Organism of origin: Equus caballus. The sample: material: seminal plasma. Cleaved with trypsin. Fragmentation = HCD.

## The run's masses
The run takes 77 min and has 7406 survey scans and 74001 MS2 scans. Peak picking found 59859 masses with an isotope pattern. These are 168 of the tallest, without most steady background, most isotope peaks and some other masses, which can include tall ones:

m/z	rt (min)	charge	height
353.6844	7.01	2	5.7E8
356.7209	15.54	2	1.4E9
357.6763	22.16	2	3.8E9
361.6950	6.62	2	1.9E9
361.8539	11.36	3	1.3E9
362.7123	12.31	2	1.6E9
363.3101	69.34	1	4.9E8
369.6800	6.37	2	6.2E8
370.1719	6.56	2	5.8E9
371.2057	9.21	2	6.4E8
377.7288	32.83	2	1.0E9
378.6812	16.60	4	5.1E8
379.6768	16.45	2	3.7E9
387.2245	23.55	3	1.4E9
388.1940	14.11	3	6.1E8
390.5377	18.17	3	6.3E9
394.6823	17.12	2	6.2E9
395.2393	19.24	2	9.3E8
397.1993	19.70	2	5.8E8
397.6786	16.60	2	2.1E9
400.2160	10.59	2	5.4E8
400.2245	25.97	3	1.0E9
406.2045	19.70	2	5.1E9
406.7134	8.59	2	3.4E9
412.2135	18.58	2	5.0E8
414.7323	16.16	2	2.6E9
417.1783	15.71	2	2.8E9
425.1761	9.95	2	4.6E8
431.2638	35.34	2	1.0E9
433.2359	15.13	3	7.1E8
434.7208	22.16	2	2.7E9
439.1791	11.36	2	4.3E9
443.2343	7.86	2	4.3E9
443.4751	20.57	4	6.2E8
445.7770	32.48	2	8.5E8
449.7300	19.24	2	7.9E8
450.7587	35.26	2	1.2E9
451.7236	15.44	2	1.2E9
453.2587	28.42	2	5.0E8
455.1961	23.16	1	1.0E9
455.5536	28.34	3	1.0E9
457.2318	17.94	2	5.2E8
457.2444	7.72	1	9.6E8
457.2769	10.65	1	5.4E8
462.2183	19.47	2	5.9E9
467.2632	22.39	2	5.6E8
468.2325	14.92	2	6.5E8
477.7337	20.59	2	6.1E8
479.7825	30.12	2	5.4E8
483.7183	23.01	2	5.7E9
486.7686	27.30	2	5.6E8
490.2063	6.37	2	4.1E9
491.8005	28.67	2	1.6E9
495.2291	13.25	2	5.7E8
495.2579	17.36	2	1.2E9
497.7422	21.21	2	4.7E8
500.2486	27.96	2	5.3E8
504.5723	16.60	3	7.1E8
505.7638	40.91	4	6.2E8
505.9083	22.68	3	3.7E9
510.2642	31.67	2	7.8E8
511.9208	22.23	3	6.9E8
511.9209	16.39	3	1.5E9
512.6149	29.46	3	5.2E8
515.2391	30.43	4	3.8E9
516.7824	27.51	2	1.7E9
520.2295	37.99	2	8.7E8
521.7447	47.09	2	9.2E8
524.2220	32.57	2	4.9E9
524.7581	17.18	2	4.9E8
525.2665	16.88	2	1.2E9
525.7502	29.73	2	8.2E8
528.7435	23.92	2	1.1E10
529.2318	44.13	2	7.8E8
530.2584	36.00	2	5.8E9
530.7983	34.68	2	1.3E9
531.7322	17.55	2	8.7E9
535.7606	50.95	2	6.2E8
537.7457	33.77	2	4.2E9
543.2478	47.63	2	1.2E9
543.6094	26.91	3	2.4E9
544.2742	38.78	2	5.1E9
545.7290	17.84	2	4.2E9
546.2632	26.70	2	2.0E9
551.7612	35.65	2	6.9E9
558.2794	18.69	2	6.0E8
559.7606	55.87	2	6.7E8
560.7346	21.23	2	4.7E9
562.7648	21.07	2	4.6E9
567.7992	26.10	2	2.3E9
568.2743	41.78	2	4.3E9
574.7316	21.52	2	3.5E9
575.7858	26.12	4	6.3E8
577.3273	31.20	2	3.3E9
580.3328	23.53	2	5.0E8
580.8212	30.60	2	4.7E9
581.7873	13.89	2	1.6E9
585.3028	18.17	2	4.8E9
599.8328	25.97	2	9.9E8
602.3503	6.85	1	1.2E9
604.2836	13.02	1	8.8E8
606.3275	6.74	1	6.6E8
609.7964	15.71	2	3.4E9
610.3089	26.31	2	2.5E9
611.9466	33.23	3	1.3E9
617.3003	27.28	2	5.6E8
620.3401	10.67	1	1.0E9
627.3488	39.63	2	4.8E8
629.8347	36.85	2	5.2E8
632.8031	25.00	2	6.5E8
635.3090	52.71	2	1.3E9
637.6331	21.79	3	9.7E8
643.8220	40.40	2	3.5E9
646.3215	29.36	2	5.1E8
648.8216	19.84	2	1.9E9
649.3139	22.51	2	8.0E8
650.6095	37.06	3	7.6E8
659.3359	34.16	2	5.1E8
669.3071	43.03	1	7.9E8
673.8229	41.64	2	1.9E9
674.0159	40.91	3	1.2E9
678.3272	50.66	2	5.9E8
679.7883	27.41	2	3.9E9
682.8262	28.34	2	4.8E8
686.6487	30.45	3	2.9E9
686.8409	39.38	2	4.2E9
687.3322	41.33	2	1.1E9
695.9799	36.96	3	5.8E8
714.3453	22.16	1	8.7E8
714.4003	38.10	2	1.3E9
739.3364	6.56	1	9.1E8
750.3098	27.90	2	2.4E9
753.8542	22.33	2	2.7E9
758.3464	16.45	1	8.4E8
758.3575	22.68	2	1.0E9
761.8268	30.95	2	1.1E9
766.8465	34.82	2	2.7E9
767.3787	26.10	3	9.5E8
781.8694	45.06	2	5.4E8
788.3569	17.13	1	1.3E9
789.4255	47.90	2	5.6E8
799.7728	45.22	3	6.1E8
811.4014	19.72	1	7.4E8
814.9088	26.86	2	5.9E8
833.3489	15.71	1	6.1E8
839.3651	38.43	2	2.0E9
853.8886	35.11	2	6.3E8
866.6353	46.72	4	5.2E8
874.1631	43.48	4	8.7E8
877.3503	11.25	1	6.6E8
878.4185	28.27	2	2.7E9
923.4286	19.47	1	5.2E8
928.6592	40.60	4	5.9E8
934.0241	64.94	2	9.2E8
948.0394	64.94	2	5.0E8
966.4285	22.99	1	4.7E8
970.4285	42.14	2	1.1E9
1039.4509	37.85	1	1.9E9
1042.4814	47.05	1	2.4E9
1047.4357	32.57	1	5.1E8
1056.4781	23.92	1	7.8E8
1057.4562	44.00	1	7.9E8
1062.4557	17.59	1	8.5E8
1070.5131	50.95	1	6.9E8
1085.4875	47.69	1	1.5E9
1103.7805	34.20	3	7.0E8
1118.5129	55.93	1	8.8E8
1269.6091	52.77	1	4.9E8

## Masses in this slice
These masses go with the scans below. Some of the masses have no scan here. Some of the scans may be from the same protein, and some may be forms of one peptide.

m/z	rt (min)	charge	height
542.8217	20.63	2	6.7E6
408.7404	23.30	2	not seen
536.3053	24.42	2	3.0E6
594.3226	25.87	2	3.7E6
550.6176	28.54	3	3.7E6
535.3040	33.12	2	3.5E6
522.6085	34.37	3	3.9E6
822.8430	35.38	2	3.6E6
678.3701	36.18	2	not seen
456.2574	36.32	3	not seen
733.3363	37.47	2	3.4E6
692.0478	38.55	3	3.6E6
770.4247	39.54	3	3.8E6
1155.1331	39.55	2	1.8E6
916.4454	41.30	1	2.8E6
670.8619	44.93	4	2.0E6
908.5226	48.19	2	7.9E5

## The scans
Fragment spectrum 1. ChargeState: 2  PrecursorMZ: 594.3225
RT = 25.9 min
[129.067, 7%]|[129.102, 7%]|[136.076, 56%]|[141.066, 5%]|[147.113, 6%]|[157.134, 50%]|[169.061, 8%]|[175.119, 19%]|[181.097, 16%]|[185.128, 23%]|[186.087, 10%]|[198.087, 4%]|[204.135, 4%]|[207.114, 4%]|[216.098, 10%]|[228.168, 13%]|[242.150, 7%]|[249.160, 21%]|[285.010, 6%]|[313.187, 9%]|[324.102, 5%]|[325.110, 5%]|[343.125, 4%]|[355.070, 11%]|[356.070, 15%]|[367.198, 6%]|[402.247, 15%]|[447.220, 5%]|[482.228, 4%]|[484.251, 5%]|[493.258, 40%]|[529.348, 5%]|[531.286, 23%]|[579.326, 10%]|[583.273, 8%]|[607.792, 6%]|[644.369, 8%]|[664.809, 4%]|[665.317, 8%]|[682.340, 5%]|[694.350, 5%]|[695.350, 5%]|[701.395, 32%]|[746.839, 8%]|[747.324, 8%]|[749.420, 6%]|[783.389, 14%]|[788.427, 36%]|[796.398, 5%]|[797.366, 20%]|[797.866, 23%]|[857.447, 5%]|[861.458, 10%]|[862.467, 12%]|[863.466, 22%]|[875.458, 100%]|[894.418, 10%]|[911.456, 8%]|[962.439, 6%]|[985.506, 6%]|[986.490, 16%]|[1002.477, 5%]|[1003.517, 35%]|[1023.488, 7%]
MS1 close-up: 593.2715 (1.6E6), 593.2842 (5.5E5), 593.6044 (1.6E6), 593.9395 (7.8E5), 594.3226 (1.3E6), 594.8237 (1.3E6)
Assigned peaks: 175.119 y1 +R, 402.247 y3 +NI, 531.286 y4 +E, 644.369 y5 +L, 701.395 y6 +G, 788.427 y7 +S, 875.458 y8 +S, 1003.517 y9 +Q, 185.128 b2 +AL, 313.187 b3 +Q, 857.447 y8-18, 985.506 y9-18, 986.490 y9-17, 493.258 y9-18^2, 157.134 a2, 198.087 internal QS-18, 216.098 internal QS, 242.150 internal LQ
Call: ALQSSGLENIR
Confidence: near certain

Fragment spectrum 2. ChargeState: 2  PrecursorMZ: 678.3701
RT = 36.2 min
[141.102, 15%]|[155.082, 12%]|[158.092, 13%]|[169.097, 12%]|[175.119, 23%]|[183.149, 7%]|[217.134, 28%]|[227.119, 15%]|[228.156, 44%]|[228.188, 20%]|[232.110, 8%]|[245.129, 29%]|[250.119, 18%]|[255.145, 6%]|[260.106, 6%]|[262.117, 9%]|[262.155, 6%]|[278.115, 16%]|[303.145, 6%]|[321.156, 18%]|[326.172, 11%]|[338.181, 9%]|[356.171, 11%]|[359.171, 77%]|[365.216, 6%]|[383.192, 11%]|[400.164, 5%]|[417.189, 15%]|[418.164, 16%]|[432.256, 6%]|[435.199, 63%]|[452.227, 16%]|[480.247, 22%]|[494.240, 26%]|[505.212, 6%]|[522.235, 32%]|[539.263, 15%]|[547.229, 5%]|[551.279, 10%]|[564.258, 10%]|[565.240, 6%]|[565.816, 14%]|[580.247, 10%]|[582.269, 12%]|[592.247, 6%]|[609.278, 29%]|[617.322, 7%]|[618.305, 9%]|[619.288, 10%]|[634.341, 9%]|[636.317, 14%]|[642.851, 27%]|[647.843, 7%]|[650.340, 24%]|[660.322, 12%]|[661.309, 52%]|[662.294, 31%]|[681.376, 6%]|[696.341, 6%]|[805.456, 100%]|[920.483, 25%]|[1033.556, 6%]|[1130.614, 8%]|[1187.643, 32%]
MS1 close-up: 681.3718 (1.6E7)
Assigned peaks: 175.119 y1 +R, 432.256 y4 +GTV, 805.456 y7 +PLY, 920.483 y8 +D, 1130.614 y10 +PL, 565.816 y10^2, 1187.643 y11 +G, 642.851 y12^2 +P, 169.097 b2 +AP, 551.279 b6, 158.092 y1-17, 452.227 y8-17^2, 634.341 y12-17^2, 141.102 a2, 326.172 internal PLD, 365.216 internal PGPL, 383.192 internal GPLD, 480.247 internal PGPLD
Call: APGPLDPLYGTVR
Confidence: near certain

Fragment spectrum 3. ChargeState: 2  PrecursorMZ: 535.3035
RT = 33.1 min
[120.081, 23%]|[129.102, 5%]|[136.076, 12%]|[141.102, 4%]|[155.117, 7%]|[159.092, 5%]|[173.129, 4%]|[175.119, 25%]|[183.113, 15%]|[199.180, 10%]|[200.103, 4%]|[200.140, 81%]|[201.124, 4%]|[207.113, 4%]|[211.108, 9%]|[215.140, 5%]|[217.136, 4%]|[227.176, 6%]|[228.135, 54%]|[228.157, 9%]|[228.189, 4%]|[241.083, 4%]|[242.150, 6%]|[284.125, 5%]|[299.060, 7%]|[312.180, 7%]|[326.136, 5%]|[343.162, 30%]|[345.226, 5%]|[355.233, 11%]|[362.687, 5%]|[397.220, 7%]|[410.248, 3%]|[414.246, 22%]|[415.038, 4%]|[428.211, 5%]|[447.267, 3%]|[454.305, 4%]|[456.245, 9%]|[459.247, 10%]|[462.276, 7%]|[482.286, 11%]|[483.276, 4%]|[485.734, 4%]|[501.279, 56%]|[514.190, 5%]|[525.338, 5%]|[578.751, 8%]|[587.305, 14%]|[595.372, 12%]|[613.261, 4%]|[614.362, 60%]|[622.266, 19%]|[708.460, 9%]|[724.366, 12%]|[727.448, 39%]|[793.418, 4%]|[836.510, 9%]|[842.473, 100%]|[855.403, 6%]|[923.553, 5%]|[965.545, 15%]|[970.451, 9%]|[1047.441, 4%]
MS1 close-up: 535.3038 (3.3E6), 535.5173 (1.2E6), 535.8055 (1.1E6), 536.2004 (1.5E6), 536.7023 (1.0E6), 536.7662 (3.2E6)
Assigned peaks: 175.119 y1 +R, 414.246 y4 +PAA, 501.279 y5 +S, 614.362 y6 +L, 727.448 y7 +L, 842.473 y8 +D, 228.135 b2 +NL, 343.162 b3 +D, 456.245 b4 +L, 397.220 y4-17, 211.108 b2-17, 326.136 b3-17, 200.140 a2, 173.129 internal LS-28, 183.113 internal LS-18, 199.180 internal LL-28, 201.124 internal LS, 227.176 internal LL
Call: NLDLLSPAAR
Confidence: near certain

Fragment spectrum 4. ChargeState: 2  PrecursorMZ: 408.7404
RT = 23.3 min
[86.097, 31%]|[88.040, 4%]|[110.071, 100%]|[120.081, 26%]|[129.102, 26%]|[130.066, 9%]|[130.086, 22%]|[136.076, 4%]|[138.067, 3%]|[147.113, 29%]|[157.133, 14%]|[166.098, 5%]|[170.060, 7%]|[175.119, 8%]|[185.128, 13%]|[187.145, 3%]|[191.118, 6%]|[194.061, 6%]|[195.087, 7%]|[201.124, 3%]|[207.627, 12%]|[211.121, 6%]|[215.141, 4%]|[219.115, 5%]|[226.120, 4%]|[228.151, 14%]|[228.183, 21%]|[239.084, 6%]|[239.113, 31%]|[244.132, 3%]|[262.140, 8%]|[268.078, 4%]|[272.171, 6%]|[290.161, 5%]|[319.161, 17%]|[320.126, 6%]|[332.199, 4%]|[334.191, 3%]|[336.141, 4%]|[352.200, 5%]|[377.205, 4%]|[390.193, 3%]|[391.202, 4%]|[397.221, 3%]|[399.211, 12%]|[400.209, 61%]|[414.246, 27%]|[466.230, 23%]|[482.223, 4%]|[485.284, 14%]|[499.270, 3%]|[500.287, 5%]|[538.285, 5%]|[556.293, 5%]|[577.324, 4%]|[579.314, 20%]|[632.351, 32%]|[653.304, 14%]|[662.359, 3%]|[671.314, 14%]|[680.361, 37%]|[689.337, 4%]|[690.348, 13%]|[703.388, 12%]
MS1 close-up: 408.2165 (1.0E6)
Assigned peaks: 175.119 y1 +R, 414.246 y4 +PAA, 207.627 y4^2, 485.284 y5 +A, 632.351 y6 +F, 703.388 y7 +A, 352.200 y7^2, 185.128 b2 +LA, 332.199 b3 +F, 500.287 b5 +AP, 397.221 y4-17, 157.133 a2, 86.097 imm(L/I), 120.081 imm(F)
Call: LAFAPAAR
Confidence: near certain

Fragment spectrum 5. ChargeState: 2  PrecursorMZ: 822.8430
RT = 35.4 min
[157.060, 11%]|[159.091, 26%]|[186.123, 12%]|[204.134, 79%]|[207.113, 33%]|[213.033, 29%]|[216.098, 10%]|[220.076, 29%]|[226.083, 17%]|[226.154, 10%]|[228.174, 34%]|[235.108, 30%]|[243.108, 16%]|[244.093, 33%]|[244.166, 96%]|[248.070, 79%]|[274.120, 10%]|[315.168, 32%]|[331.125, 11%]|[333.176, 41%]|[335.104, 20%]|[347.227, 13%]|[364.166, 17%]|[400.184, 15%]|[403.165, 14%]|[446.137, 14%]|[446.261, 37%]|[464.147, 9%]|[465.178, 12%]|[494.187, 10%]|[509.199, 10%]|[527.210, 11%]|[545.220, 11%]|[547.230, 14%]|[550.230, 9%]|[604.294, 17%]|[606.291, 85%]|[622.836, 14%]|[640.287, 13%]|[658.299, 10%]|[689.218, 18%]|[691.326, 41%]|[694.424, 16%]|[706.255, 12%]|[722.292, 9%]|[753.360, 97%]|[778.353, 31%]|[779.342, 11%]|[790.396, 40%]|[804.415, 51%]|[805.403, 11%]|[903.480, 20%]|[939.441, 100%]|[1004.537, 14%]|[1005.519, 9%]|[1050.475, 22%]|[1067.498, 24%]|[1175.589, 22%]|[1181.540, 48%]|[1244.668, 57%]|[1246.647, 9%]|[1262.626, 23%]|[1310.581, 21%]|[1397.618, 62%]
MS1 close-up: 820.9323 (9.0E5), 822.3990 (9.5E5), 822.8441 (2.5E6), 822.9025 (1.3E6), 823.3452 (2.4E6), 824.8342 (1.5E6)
Assigned peaks: 204.134 y2 +GK, 333.176 y3 +E, 446.261 y4 +L, 606.291 y5 +C[+57.0215], 753.360 y6 +F, 939.441 y7 +W, 1067.498 y8 +Q, 1181.540 y9 +N, 1310.581 y10 +E, 1397.618 y11 +S, 248.070 b2 +SC[+57.0215], 335.104 b3 +S, 464.147 b4 +E, 186.123 y2-18, 315.168 y3-18, 1050.475 y8-17, 446.137 b4-18, 689.218 b6-17, 220.076 a2, 216.098 internal EN-28, 226.083 internal EN-18, 243.108 internal NQ, 244.093 internal EN, 274.120 internal C[+57.0215]L, 331.125 internal SEN, 403.165 internal C[+57.0215]LE, 494.187 internal WFC[+57.0215], 550.230 internal FC[+57.0215]LE, 159.091 imm(W)
Call: SC[+57.0215]SENQWFC[+57.0215]LEGK
Confidence: near certain
Likely co-fragmented peptide: FSFSGNTLVSSSADPK, charge 2, m/z 822.40; its peaks: 235.108 b2, 244.166 y2, 604.294 y6, 691.326 y7, 790.396 y8, 903.480 y9, 1175.589 y12, 1262.626 y13

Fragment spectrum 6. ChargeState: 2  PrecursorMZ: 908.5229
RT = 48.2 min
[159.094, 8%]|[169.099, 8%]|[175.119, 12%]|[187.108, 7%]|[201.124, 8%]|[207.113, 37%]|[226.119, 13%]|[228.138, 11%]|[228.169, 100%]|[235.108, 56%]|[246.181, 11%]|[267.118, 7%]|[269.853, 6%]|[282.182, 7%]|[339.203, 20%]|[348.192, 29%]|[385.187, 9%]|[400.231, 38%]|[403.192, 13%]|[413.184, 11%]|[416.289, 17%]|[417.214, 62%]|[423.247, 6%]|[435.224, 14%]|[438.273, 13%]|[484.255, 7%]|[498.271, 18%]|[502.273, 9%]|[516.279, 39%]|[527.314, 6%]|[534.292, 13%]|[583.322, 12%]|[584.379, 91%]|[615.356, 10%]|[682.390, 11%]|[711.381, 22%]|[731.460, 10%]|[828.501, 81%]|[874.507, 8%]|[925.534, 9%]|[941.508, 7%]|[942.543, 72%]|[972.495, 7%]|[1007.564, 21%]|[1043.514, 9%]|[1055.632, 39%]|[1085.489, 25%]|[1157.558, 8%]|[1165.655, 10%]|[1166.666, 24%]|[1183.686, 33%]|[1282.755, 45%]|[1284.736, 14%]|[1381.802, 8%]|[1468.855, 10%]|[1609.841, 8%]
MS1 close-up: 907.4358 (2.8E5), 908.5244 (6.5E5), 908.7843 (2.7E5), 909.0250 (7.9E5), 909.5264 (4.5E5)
Assigned peaks: 246.181 y2 +VK, 416.289 y4 +GL, 584.379 y6 +PA, 828.501 y8 +PF, 942.543 y9 +N, 1055.632 y10 +L, 1183.686 y11 +Q, 1282.755 y12 +V, 1468.855 y14 +SV, 235.108 b2 +SF, 348.192 b3 +L, 435.224 b4 +S, 534.292 b5 +V, 874.507 b8 +VQL, 228.169 y2-18, 1166.666 y11-17, 417.214 b4-18, 516.279 b5-18, 615.356 b6-18, 207.113 a2, 169.099 internal PA, 187.108 internal SV, 201.124 internal LS, 226.119 internal PAG, 339.203 internal PAGL, 438.273 internal PAGLV, 583.322 internal PFPAGL
Call: SFLSVVQLNPFPAGLVK
Confidence: near certain

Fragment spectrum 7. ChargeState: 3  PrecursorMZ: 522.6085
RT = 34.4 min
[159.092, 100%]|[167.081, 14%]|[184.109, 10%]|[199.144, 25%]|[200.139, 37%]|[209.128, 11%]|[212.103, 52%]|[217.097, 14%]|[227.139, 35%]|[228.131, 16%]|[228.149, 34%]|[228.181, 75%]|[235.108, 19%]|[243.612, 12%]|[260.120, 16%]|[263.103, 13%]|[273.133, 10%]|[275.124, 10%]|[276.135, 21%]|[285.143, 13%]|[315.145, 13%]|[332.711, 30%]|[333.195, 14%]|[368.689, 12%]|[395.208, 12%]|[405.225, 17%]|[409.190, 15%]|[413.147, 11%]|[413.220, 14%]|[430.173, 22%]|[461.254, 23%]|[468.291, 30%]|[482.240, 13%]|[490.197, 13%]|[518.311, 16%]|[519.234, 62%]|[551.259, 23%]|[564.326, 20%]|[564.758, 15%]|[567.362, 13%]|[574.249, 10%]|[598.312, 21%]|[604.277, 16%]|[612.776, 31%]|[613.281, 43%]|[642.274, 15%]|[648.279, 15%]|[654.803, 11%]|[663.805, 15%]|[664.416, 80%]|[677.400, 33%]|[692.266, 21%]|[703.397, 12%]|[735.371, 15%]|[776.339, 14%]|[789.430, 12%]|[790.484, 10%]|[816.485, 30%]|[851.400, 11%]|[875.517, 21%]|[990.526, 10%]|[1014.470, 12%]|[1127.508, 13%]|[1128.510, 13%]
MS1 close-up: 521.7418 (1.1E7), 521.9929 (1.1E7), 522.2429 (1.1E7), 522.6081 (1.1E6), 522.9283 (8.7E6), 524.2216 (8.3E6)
Assigned peaks: 519.234 y4, 260.120 y4^2, 648.279 y5 +E, 776.339 y6 +Q, 677.400 b6, 790.484 b7 +L
Call: EHLLALLQEPSC[+57.0215]R
Confidence: very likely

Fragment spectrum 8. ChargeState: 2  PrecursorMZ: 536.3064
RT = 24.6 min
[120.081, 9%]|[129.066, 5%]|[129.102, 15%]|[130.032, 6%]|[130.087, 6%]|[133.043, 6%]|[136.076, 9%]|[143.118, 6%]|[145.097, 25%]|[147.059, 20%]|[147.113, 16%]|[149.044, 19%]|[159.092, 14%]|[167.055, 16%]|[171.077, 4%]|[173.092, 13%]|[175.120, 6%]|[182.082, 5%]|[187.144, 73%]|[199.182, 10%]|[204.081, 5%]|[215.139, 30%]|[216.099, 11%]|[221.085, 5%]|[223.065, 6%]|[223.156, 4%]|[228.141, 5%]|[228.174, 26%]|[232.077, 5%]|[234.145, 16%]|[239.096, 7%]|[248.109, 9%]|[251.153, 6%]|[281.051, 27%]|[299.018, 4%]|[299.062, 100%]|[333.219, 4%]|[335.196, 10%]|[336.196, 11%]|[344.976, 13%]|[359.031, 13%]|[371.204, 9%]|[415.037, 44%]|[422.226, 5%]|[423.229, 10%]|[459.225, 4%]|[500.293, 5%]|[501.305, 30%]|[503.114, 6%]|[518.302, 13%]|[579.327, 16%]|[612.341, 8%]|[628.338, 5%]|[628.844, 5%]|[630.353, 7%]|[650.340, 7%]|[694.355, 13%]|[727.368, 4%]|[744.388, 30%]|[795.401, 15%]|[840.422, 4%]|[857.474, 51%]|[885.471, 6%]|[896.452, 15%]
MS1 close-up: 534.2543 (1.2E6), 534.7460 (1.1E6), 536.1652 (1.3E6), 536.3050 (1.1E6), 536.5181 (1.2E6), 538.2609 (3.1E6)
Assigned peaks: 147.113 y1 +K, 333.219 y3 +SV, 501.305 y5 +PA, 251.153 y5^2, 630.353 y6 +E, 744.388 y7 +N, 857.474 y8 +L, 215.139 b2 +TL, 129.102 y1-18, 130.087 y1-17, 612.341 y6-18, 727.368 y7-17, 187.144 a2
Call: TLLNEPASVK
Confidence: near certain

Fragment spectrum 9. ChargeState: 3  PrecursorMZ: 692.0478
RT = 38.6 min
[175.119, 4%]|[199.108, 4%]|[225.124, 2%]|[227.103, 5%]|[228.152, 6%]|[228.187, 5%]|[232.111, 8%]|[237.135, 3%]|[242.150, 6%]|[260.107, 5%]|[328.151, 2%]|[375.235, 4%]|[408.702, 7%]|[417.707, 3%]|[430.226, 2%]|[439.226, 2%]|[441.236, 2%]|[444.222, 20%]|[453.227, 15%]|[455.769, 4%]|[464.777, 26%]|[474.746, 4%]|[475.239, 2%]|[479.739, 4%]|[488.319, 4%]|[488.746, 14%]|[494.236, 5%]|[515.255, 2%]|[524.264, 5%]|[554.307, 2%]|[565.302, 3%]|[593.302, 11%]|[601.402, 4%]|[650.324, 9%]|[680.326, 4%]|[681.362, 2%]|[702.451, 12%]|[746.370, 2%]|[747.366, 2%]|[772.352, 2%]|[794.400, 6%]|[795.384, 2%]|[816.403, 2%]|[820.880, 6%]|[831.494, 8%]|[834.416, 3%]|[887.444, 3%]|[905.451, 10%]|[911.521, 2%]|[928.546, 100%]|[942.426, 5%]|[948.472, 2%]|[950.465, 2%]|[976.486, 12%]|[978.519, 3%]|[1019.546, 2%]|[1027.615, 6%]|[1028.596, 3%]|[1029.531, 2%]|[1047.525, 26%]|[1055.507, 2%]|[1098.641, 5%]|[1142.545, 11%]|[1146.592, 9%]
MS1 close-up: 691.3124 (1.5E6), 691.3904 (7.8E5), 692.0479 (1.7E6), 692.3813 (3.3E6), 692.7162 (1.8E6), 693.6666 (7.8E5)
Assigned peaks: 175.119 y1 +R, 375.235 y3 +SL, 488.319 y4 +L, 601.402 y5 +L, 702.451 y6 +T, 831.494 y7 +E, 928.546 y8 +P, 464.777 y8^2, 1027.615 y9 +V, 237.135 b2 +VH, 494.236 b4 +EQ, 593.302 b5 +V, 650.324 b6 +G, 834.416 b8 +PS, 417.707 b8^2, 905.451 b9 +A, 453.227 b9^2, 976.486 b10 +A, 488.746 b10^2, 1047.525 b11 +A, 524.264 b11^2, 1146.592 b12 +V, 911.521 y8-17, 455.769 y8-18^2, 816.403 b8-18, 408.702 b8-18^2, 887.444 b9-18, 444.222 b9-18^2, 479.739 b10-18^2, 515.255 b11-18^2, 199.108 internal PE-28, 227.103 internal PE, 242.150 internal AAV, 328.151 internal PET, 441.236 internal PETL
Call: VHEQVGPSAAAVPETLLSLR
Confidence: near certain

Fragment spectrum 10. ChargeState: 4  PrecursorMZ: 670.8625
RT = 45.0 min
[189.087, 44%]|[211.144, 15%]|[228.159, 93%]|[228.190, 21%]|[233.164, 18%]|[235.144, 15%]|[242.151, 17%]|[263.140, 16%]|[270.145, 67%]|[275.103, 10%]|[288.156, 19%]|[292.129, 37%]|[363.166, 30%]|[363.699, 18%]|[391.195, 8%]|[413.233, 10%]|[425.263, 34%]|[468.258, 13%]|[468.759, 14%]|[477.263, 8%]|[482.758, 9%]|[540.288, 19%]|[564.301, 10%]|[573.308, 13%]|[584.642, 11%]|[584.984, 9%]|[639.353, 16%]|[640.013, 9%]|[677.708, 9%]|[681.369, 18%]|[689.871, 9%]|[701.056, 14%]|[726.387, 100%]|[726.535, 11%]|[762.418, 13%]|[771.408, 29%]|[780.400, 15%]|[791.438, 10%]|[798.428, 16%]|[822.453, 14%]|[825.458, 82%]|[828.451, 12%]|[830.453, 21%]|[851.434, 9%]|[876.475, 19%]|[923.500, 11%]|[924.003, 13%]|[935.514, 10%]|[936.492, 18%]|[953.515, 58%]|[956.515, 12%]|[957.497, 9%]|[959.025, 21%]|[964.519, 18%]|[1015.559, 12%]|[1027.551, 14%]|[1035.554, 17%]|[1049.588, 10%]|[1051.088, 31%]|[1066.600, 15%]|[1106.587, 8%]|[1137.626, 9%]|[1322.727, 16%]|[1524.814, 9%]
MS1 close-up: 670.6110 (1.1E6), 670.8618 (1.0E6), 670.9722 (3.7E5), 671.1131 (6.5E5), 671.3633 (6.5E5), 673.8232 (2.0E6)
Assigned peaks: 425.263 y3 +HLR, 540.288 y4 +D, 639.353 y5 +V, 726.387 y6 +S, 363.699 y6^2, 825.458 y7 +V, 413.233 y7^2, 953.515 y8 +Q, 477.263 y8^2, 1066.600 y9 +L, 1137.626 y10 +A, 1322.727 y12 +GQ, 830.453 y15^2 +HSL, 923.500 y17^2 +SV, 959.025 y18^2 +A, 1015.559 y19^2 +L, 1051.088 y20^2 +A, 701.056 y20^3, 189.087 b2 +ST, 288.156 b3 +V, 935.514 y8-18, 936.492 y8-17, 468.258 y8-18^2, 1049.588 y9-17, 1106.587 y21-17^2, 270.145 b3-18, 235.144 internal VY-28, 242.151 internal LQ, 263.140 internal VY, 292.129 internal YQ, 363.166 internal YQA, 391.195 internal VYQ, 468.759 y8-18^2 isotope, 924.003 y17^2 isotope
Call: STVYQALASVHSLGQALQVSVDHLR picked at isotope +1
Confidence: near certain

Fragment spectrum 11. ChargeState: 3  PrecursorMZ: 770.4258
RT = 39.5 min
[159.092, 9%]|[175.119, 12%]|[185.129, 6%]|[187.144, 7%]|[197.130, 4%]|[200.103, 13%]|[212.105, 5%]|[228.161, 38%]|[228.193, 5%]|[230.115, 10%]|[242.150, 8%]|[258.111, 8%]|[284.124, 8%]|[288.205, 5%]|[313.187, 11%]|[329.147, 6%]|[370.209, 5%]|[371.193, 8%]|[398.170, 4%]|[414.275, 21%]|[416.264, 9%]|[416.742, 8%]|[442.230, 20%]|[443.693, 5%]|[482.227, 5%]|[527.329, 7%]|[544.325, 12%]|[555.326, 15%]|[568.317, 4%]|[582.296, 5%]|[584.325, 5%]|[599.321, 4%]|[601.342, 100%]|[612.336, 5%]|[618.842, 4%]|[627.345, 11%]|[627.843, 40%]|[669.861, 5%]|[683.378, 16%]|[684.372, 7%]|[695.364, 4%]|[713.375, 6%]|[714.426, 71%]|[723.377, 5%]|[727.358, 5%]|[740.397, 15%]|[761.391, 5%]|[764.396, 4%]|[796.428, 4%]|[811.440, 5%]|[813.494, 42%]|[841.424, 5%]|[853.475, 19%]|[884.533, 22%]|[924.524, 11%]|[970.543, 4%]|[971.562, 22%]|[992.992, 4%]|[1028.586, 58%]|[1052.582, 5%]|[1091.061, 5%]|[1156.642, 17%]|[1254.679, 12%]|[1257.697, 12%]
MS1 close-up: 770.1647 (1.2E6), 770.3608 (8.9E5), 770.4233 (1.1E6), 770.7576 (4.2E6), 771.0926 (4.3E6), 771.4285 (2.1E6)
Assigned peaks: 175.119 y1 +R, 288.205 y2 +L, 416.264 y3 +Q, 544.325 y4 +Q, 601.342 y5 +G, 714.426 y6 +L, 813.494 y7 +V, 884.533 y8 +A, 971.562 y9 +S, 1028.586 y10 +G, 1156.642 y11 +Q, 1257.697 y12 +T, 185.129 b2 +LA, 313.187 b3 +Q, 442.230 b4 +E, 683.378 b6 +LQ, 740.397 b7 +G, 853.475 b8 +L, 924.524 b9 +A, 1052.582 b10 +Q, 584.325 y5-17, 684.372 y13-18^2, 723.377 b7-17, 200.103 internal AQ, 212.105 internal QT-18, 230.115 internal QT, 242.150 internal LQ, 258.111 internal QE, 329.147 internal AQE, 370.209 internal QQL, 371.193 internal QEL
Call: LAQELQGLAQTQGSAVLGQQLR
Confidence: near certain

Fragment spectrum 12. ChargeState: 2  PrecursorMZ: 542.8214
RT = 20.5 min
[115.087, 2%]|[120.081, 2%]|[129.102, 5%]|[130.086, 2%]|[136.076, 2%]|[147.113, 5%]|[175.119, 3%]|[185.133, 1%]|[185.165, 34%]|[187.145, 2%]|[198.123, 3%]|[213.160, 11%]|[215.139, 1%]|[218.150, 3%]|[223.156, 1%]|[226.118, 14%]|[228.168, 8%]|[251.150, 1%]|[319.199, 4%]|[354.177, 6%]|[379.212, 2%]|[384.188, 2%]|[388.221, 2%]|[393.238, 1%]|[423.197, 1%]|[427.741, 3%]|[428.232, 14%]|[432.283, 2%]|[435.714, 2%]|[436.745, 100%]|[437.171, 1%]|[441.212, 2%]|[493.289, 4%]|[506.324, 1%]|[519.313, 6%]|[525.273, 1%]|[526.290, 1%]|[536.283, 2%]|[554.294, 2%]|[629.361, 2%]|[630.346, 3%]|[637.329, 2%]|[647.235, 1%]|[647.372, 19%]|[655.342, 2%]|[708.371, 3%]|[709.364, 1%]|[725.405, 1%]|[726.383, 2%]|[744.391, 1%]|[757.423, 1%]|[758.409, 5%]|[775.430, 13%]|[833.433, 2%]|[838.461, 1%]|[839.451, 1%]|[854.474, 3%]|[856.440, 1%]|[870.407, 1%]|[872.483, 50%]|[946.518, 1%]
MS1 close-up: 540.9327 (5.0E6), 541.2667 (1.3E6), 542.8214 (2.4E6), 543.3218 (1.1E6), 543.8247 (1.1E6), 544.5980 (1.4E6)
Assigned peaks: 147.113 y1 +K, 218.150 y2 +A, 319.199 y3 +T, 432.283 y4 +L, 519.313 y5 +S, 647.372 y6 +Q, 775.430 y7 +Q, 388.221 y7^2, 872.483 y8 +P, 436.745 y8^2, 493.289 y9^2 +L, 213.160 b2 +VL, 129.102 y1-18, 130.086 y1-17, 629.361 y6-18, 630.346 y6-17, 757.423 y7-18, 758.409 y7-17, 379.212 y7-18^2, 854.474 y8-18, 427.741 y8-18^2, 428.232 y8-17^2, 185.165 a2, 187.145 internal LT-28, 198.123 internal PQ-28, 215.139 internal LT, 226.118 internal PQ, 354.177 internal PQQ, 441.212 internal PQQS, 554.294 internal PQQSL, 655.342 internal PQQSLT
Call: VLPQQSLTAK
Confidence: near certain

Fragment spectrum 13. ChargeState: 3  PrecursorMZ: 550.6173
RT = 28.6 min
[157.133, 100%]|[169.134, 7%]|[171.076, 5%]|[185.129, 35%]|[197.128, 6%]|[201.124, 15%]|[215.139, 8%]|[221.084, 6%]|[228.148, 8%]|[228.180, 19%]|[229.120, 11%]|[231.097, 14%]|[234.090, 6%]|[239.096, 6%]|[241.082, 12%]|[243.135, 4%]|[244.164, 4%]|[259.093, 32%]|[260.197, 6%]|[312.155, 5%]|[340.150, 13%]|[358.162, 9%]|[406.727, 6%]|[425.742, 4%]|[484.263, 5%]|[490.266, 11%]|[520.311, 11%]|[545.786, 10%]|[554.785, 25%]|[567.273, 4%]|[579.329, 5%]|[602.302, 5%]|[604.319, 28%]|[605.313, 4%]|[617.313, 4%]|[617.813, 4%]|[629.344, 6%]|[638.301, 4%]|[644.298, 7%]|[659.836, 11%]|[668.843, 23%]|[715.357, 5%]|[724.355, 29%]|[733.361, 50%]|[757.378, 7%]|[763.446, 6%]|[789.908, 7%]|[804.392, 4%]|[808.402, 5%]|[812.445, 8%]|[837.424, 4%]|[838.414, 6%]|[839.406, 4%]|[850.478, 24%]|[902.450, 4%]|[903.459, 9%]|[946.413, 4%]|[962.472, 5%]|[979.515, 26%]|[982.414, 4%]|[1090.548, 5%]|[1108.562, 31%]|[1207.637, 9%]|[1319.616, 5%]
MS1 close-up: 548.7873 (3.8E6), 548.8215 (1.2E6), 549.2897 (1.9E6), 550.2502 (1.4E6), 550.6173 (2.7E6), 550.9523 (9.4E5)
Assigned peaks: 260.197 y2 +LK, 520.311 y4 +PY, 763.446 y6 +SR, 850.478 y7 +S, 425.742 y7^2, 979.515 y8 +E, 490.266 y8^2, 1108.562 y9 +E, 554.785 y9^2, 1207.637 y10 +V, 604.319 y10^2, 668.843 y11^2 +E, 733.361 y12^2 +E, 789.908 y13^2 +L, 185.129 b2 +AL, 1090.548 y9-18, 545.786 y9-18^2, 659.836 y11-18^2, 724.355 y12-18^2, 157.133 a2, 201.124 internal EV-28, 215.139 internal LE-28, 229.120 internal EV, 231.097 internal EE-28, 241.082 internal EE-18, 243.135 internal LE, 259.093 internal EE, 340.150 internal EEV-18, 358.162 internal EEV
Call: ALEEVEESSRPYLK
Confidence: near certain

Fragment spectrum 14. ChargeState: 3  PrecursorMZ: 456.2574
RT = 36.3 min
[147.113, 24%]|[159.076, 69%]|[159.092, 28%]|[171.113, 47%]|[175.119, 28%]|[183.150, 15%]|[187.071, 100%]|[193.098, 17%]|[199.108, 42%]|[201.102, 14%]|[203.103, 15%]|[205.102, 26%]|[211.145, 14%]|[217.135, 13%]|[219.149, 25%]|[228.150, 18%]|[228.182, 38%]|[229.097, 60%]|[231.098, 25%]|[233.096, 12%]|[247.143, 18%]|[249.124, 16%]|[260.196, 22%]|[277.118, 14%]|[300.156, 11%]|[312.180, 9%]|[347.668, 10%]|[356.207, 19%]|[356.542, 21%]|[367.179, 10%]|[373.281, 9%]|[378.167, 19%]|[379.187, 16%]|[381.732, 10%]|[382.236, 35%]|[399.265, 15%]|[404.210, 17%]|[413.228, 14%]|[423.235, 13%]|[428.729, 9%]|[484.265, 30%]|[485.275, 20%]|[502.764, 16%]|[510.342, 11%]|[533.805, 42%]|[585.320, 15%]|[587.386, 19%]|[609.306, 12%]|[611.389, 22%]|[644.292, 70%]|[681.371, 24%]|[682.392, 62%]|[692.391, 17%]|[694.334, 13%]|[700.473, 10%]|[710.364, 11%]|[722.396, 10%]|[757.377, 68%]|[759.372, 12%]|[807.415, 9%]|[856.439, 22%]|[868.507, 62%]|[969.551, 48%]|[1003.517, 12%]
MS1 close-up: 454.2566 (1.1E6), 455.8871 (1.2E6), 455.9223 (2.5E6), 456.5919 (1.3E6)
Assigned peaks: 147.113 y1 +K, 260.196 y2 +L, 373.281 y3 +I, 510.342 y4 +H, 611.389 y5 +T, 868.507 y7 +WA, 969.551 y8 +T, 485.275 y8^2, 533.805 y9^2 +P, 356.207 y9^3, 187.071 b2 +GE, 300.156 b3 +L, 159.076 a2, 423.235 internal ATHI, 694.334 internal PTWATH, 159.092 imm(W), 356.542 y9^3 isotope
Call: GELPTWATHILK picked at isotope +1
Confidence: near certain

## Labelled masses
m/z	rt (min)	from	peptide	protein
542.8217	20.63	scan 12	VLPQQSLTAK	PROM2
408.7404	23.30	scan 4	LAFAPAAR	PROM2
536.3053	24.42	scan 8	TLLNEPASVK	PROM2
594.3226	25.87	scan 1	ALQSSGLENIR	PROM2
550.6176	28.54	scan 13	ALEEVEESSRPYLK	PROM2
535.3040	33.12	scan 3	NLDLLSPAAR	PROM2
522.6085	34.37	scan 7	EHLLALLQEPSC[+57.0215]R	PROM2
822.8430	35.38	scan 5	SC[+57.0215]SENQWFC[+57.0215]LEGK	ADAM2
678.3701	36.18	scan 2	APGPLDPLYGTVR	PROM2
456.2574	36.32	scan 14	GELPTWATHILK picked at isotope +1	PROM2
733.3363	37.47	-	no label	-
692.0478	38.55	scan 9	VHEQVGPSAAAVPETLLSLR	PROM2
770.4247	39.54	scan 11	LAQELQGLAQTQGSAVLGQQLR	PROM2
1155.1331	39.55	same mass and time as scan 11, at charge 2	LAQELQGLAQTQGSAVLGQQLR	PROM2
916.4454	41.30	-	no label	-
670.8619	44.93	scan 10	STVYQALASVHSLGQALQVSVDHLR picked at isotope +1	PROM2
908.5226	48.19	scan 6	SFLSVVQLNPFPAGLVK	PROM2

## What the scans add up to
- Scans 1, 2, 3, 4, 6, 7, 8, 9, 10, 11, 12, 13 and 14: 13 peptides of Prominin 2 (PROM2, F6U065). These scans cover residues 116-123, 133-172, 256-275, 320-344, 369-381, 479-492, 670-679, 684-694, 714-735, 749-758 and 789-800 of its 910 residues.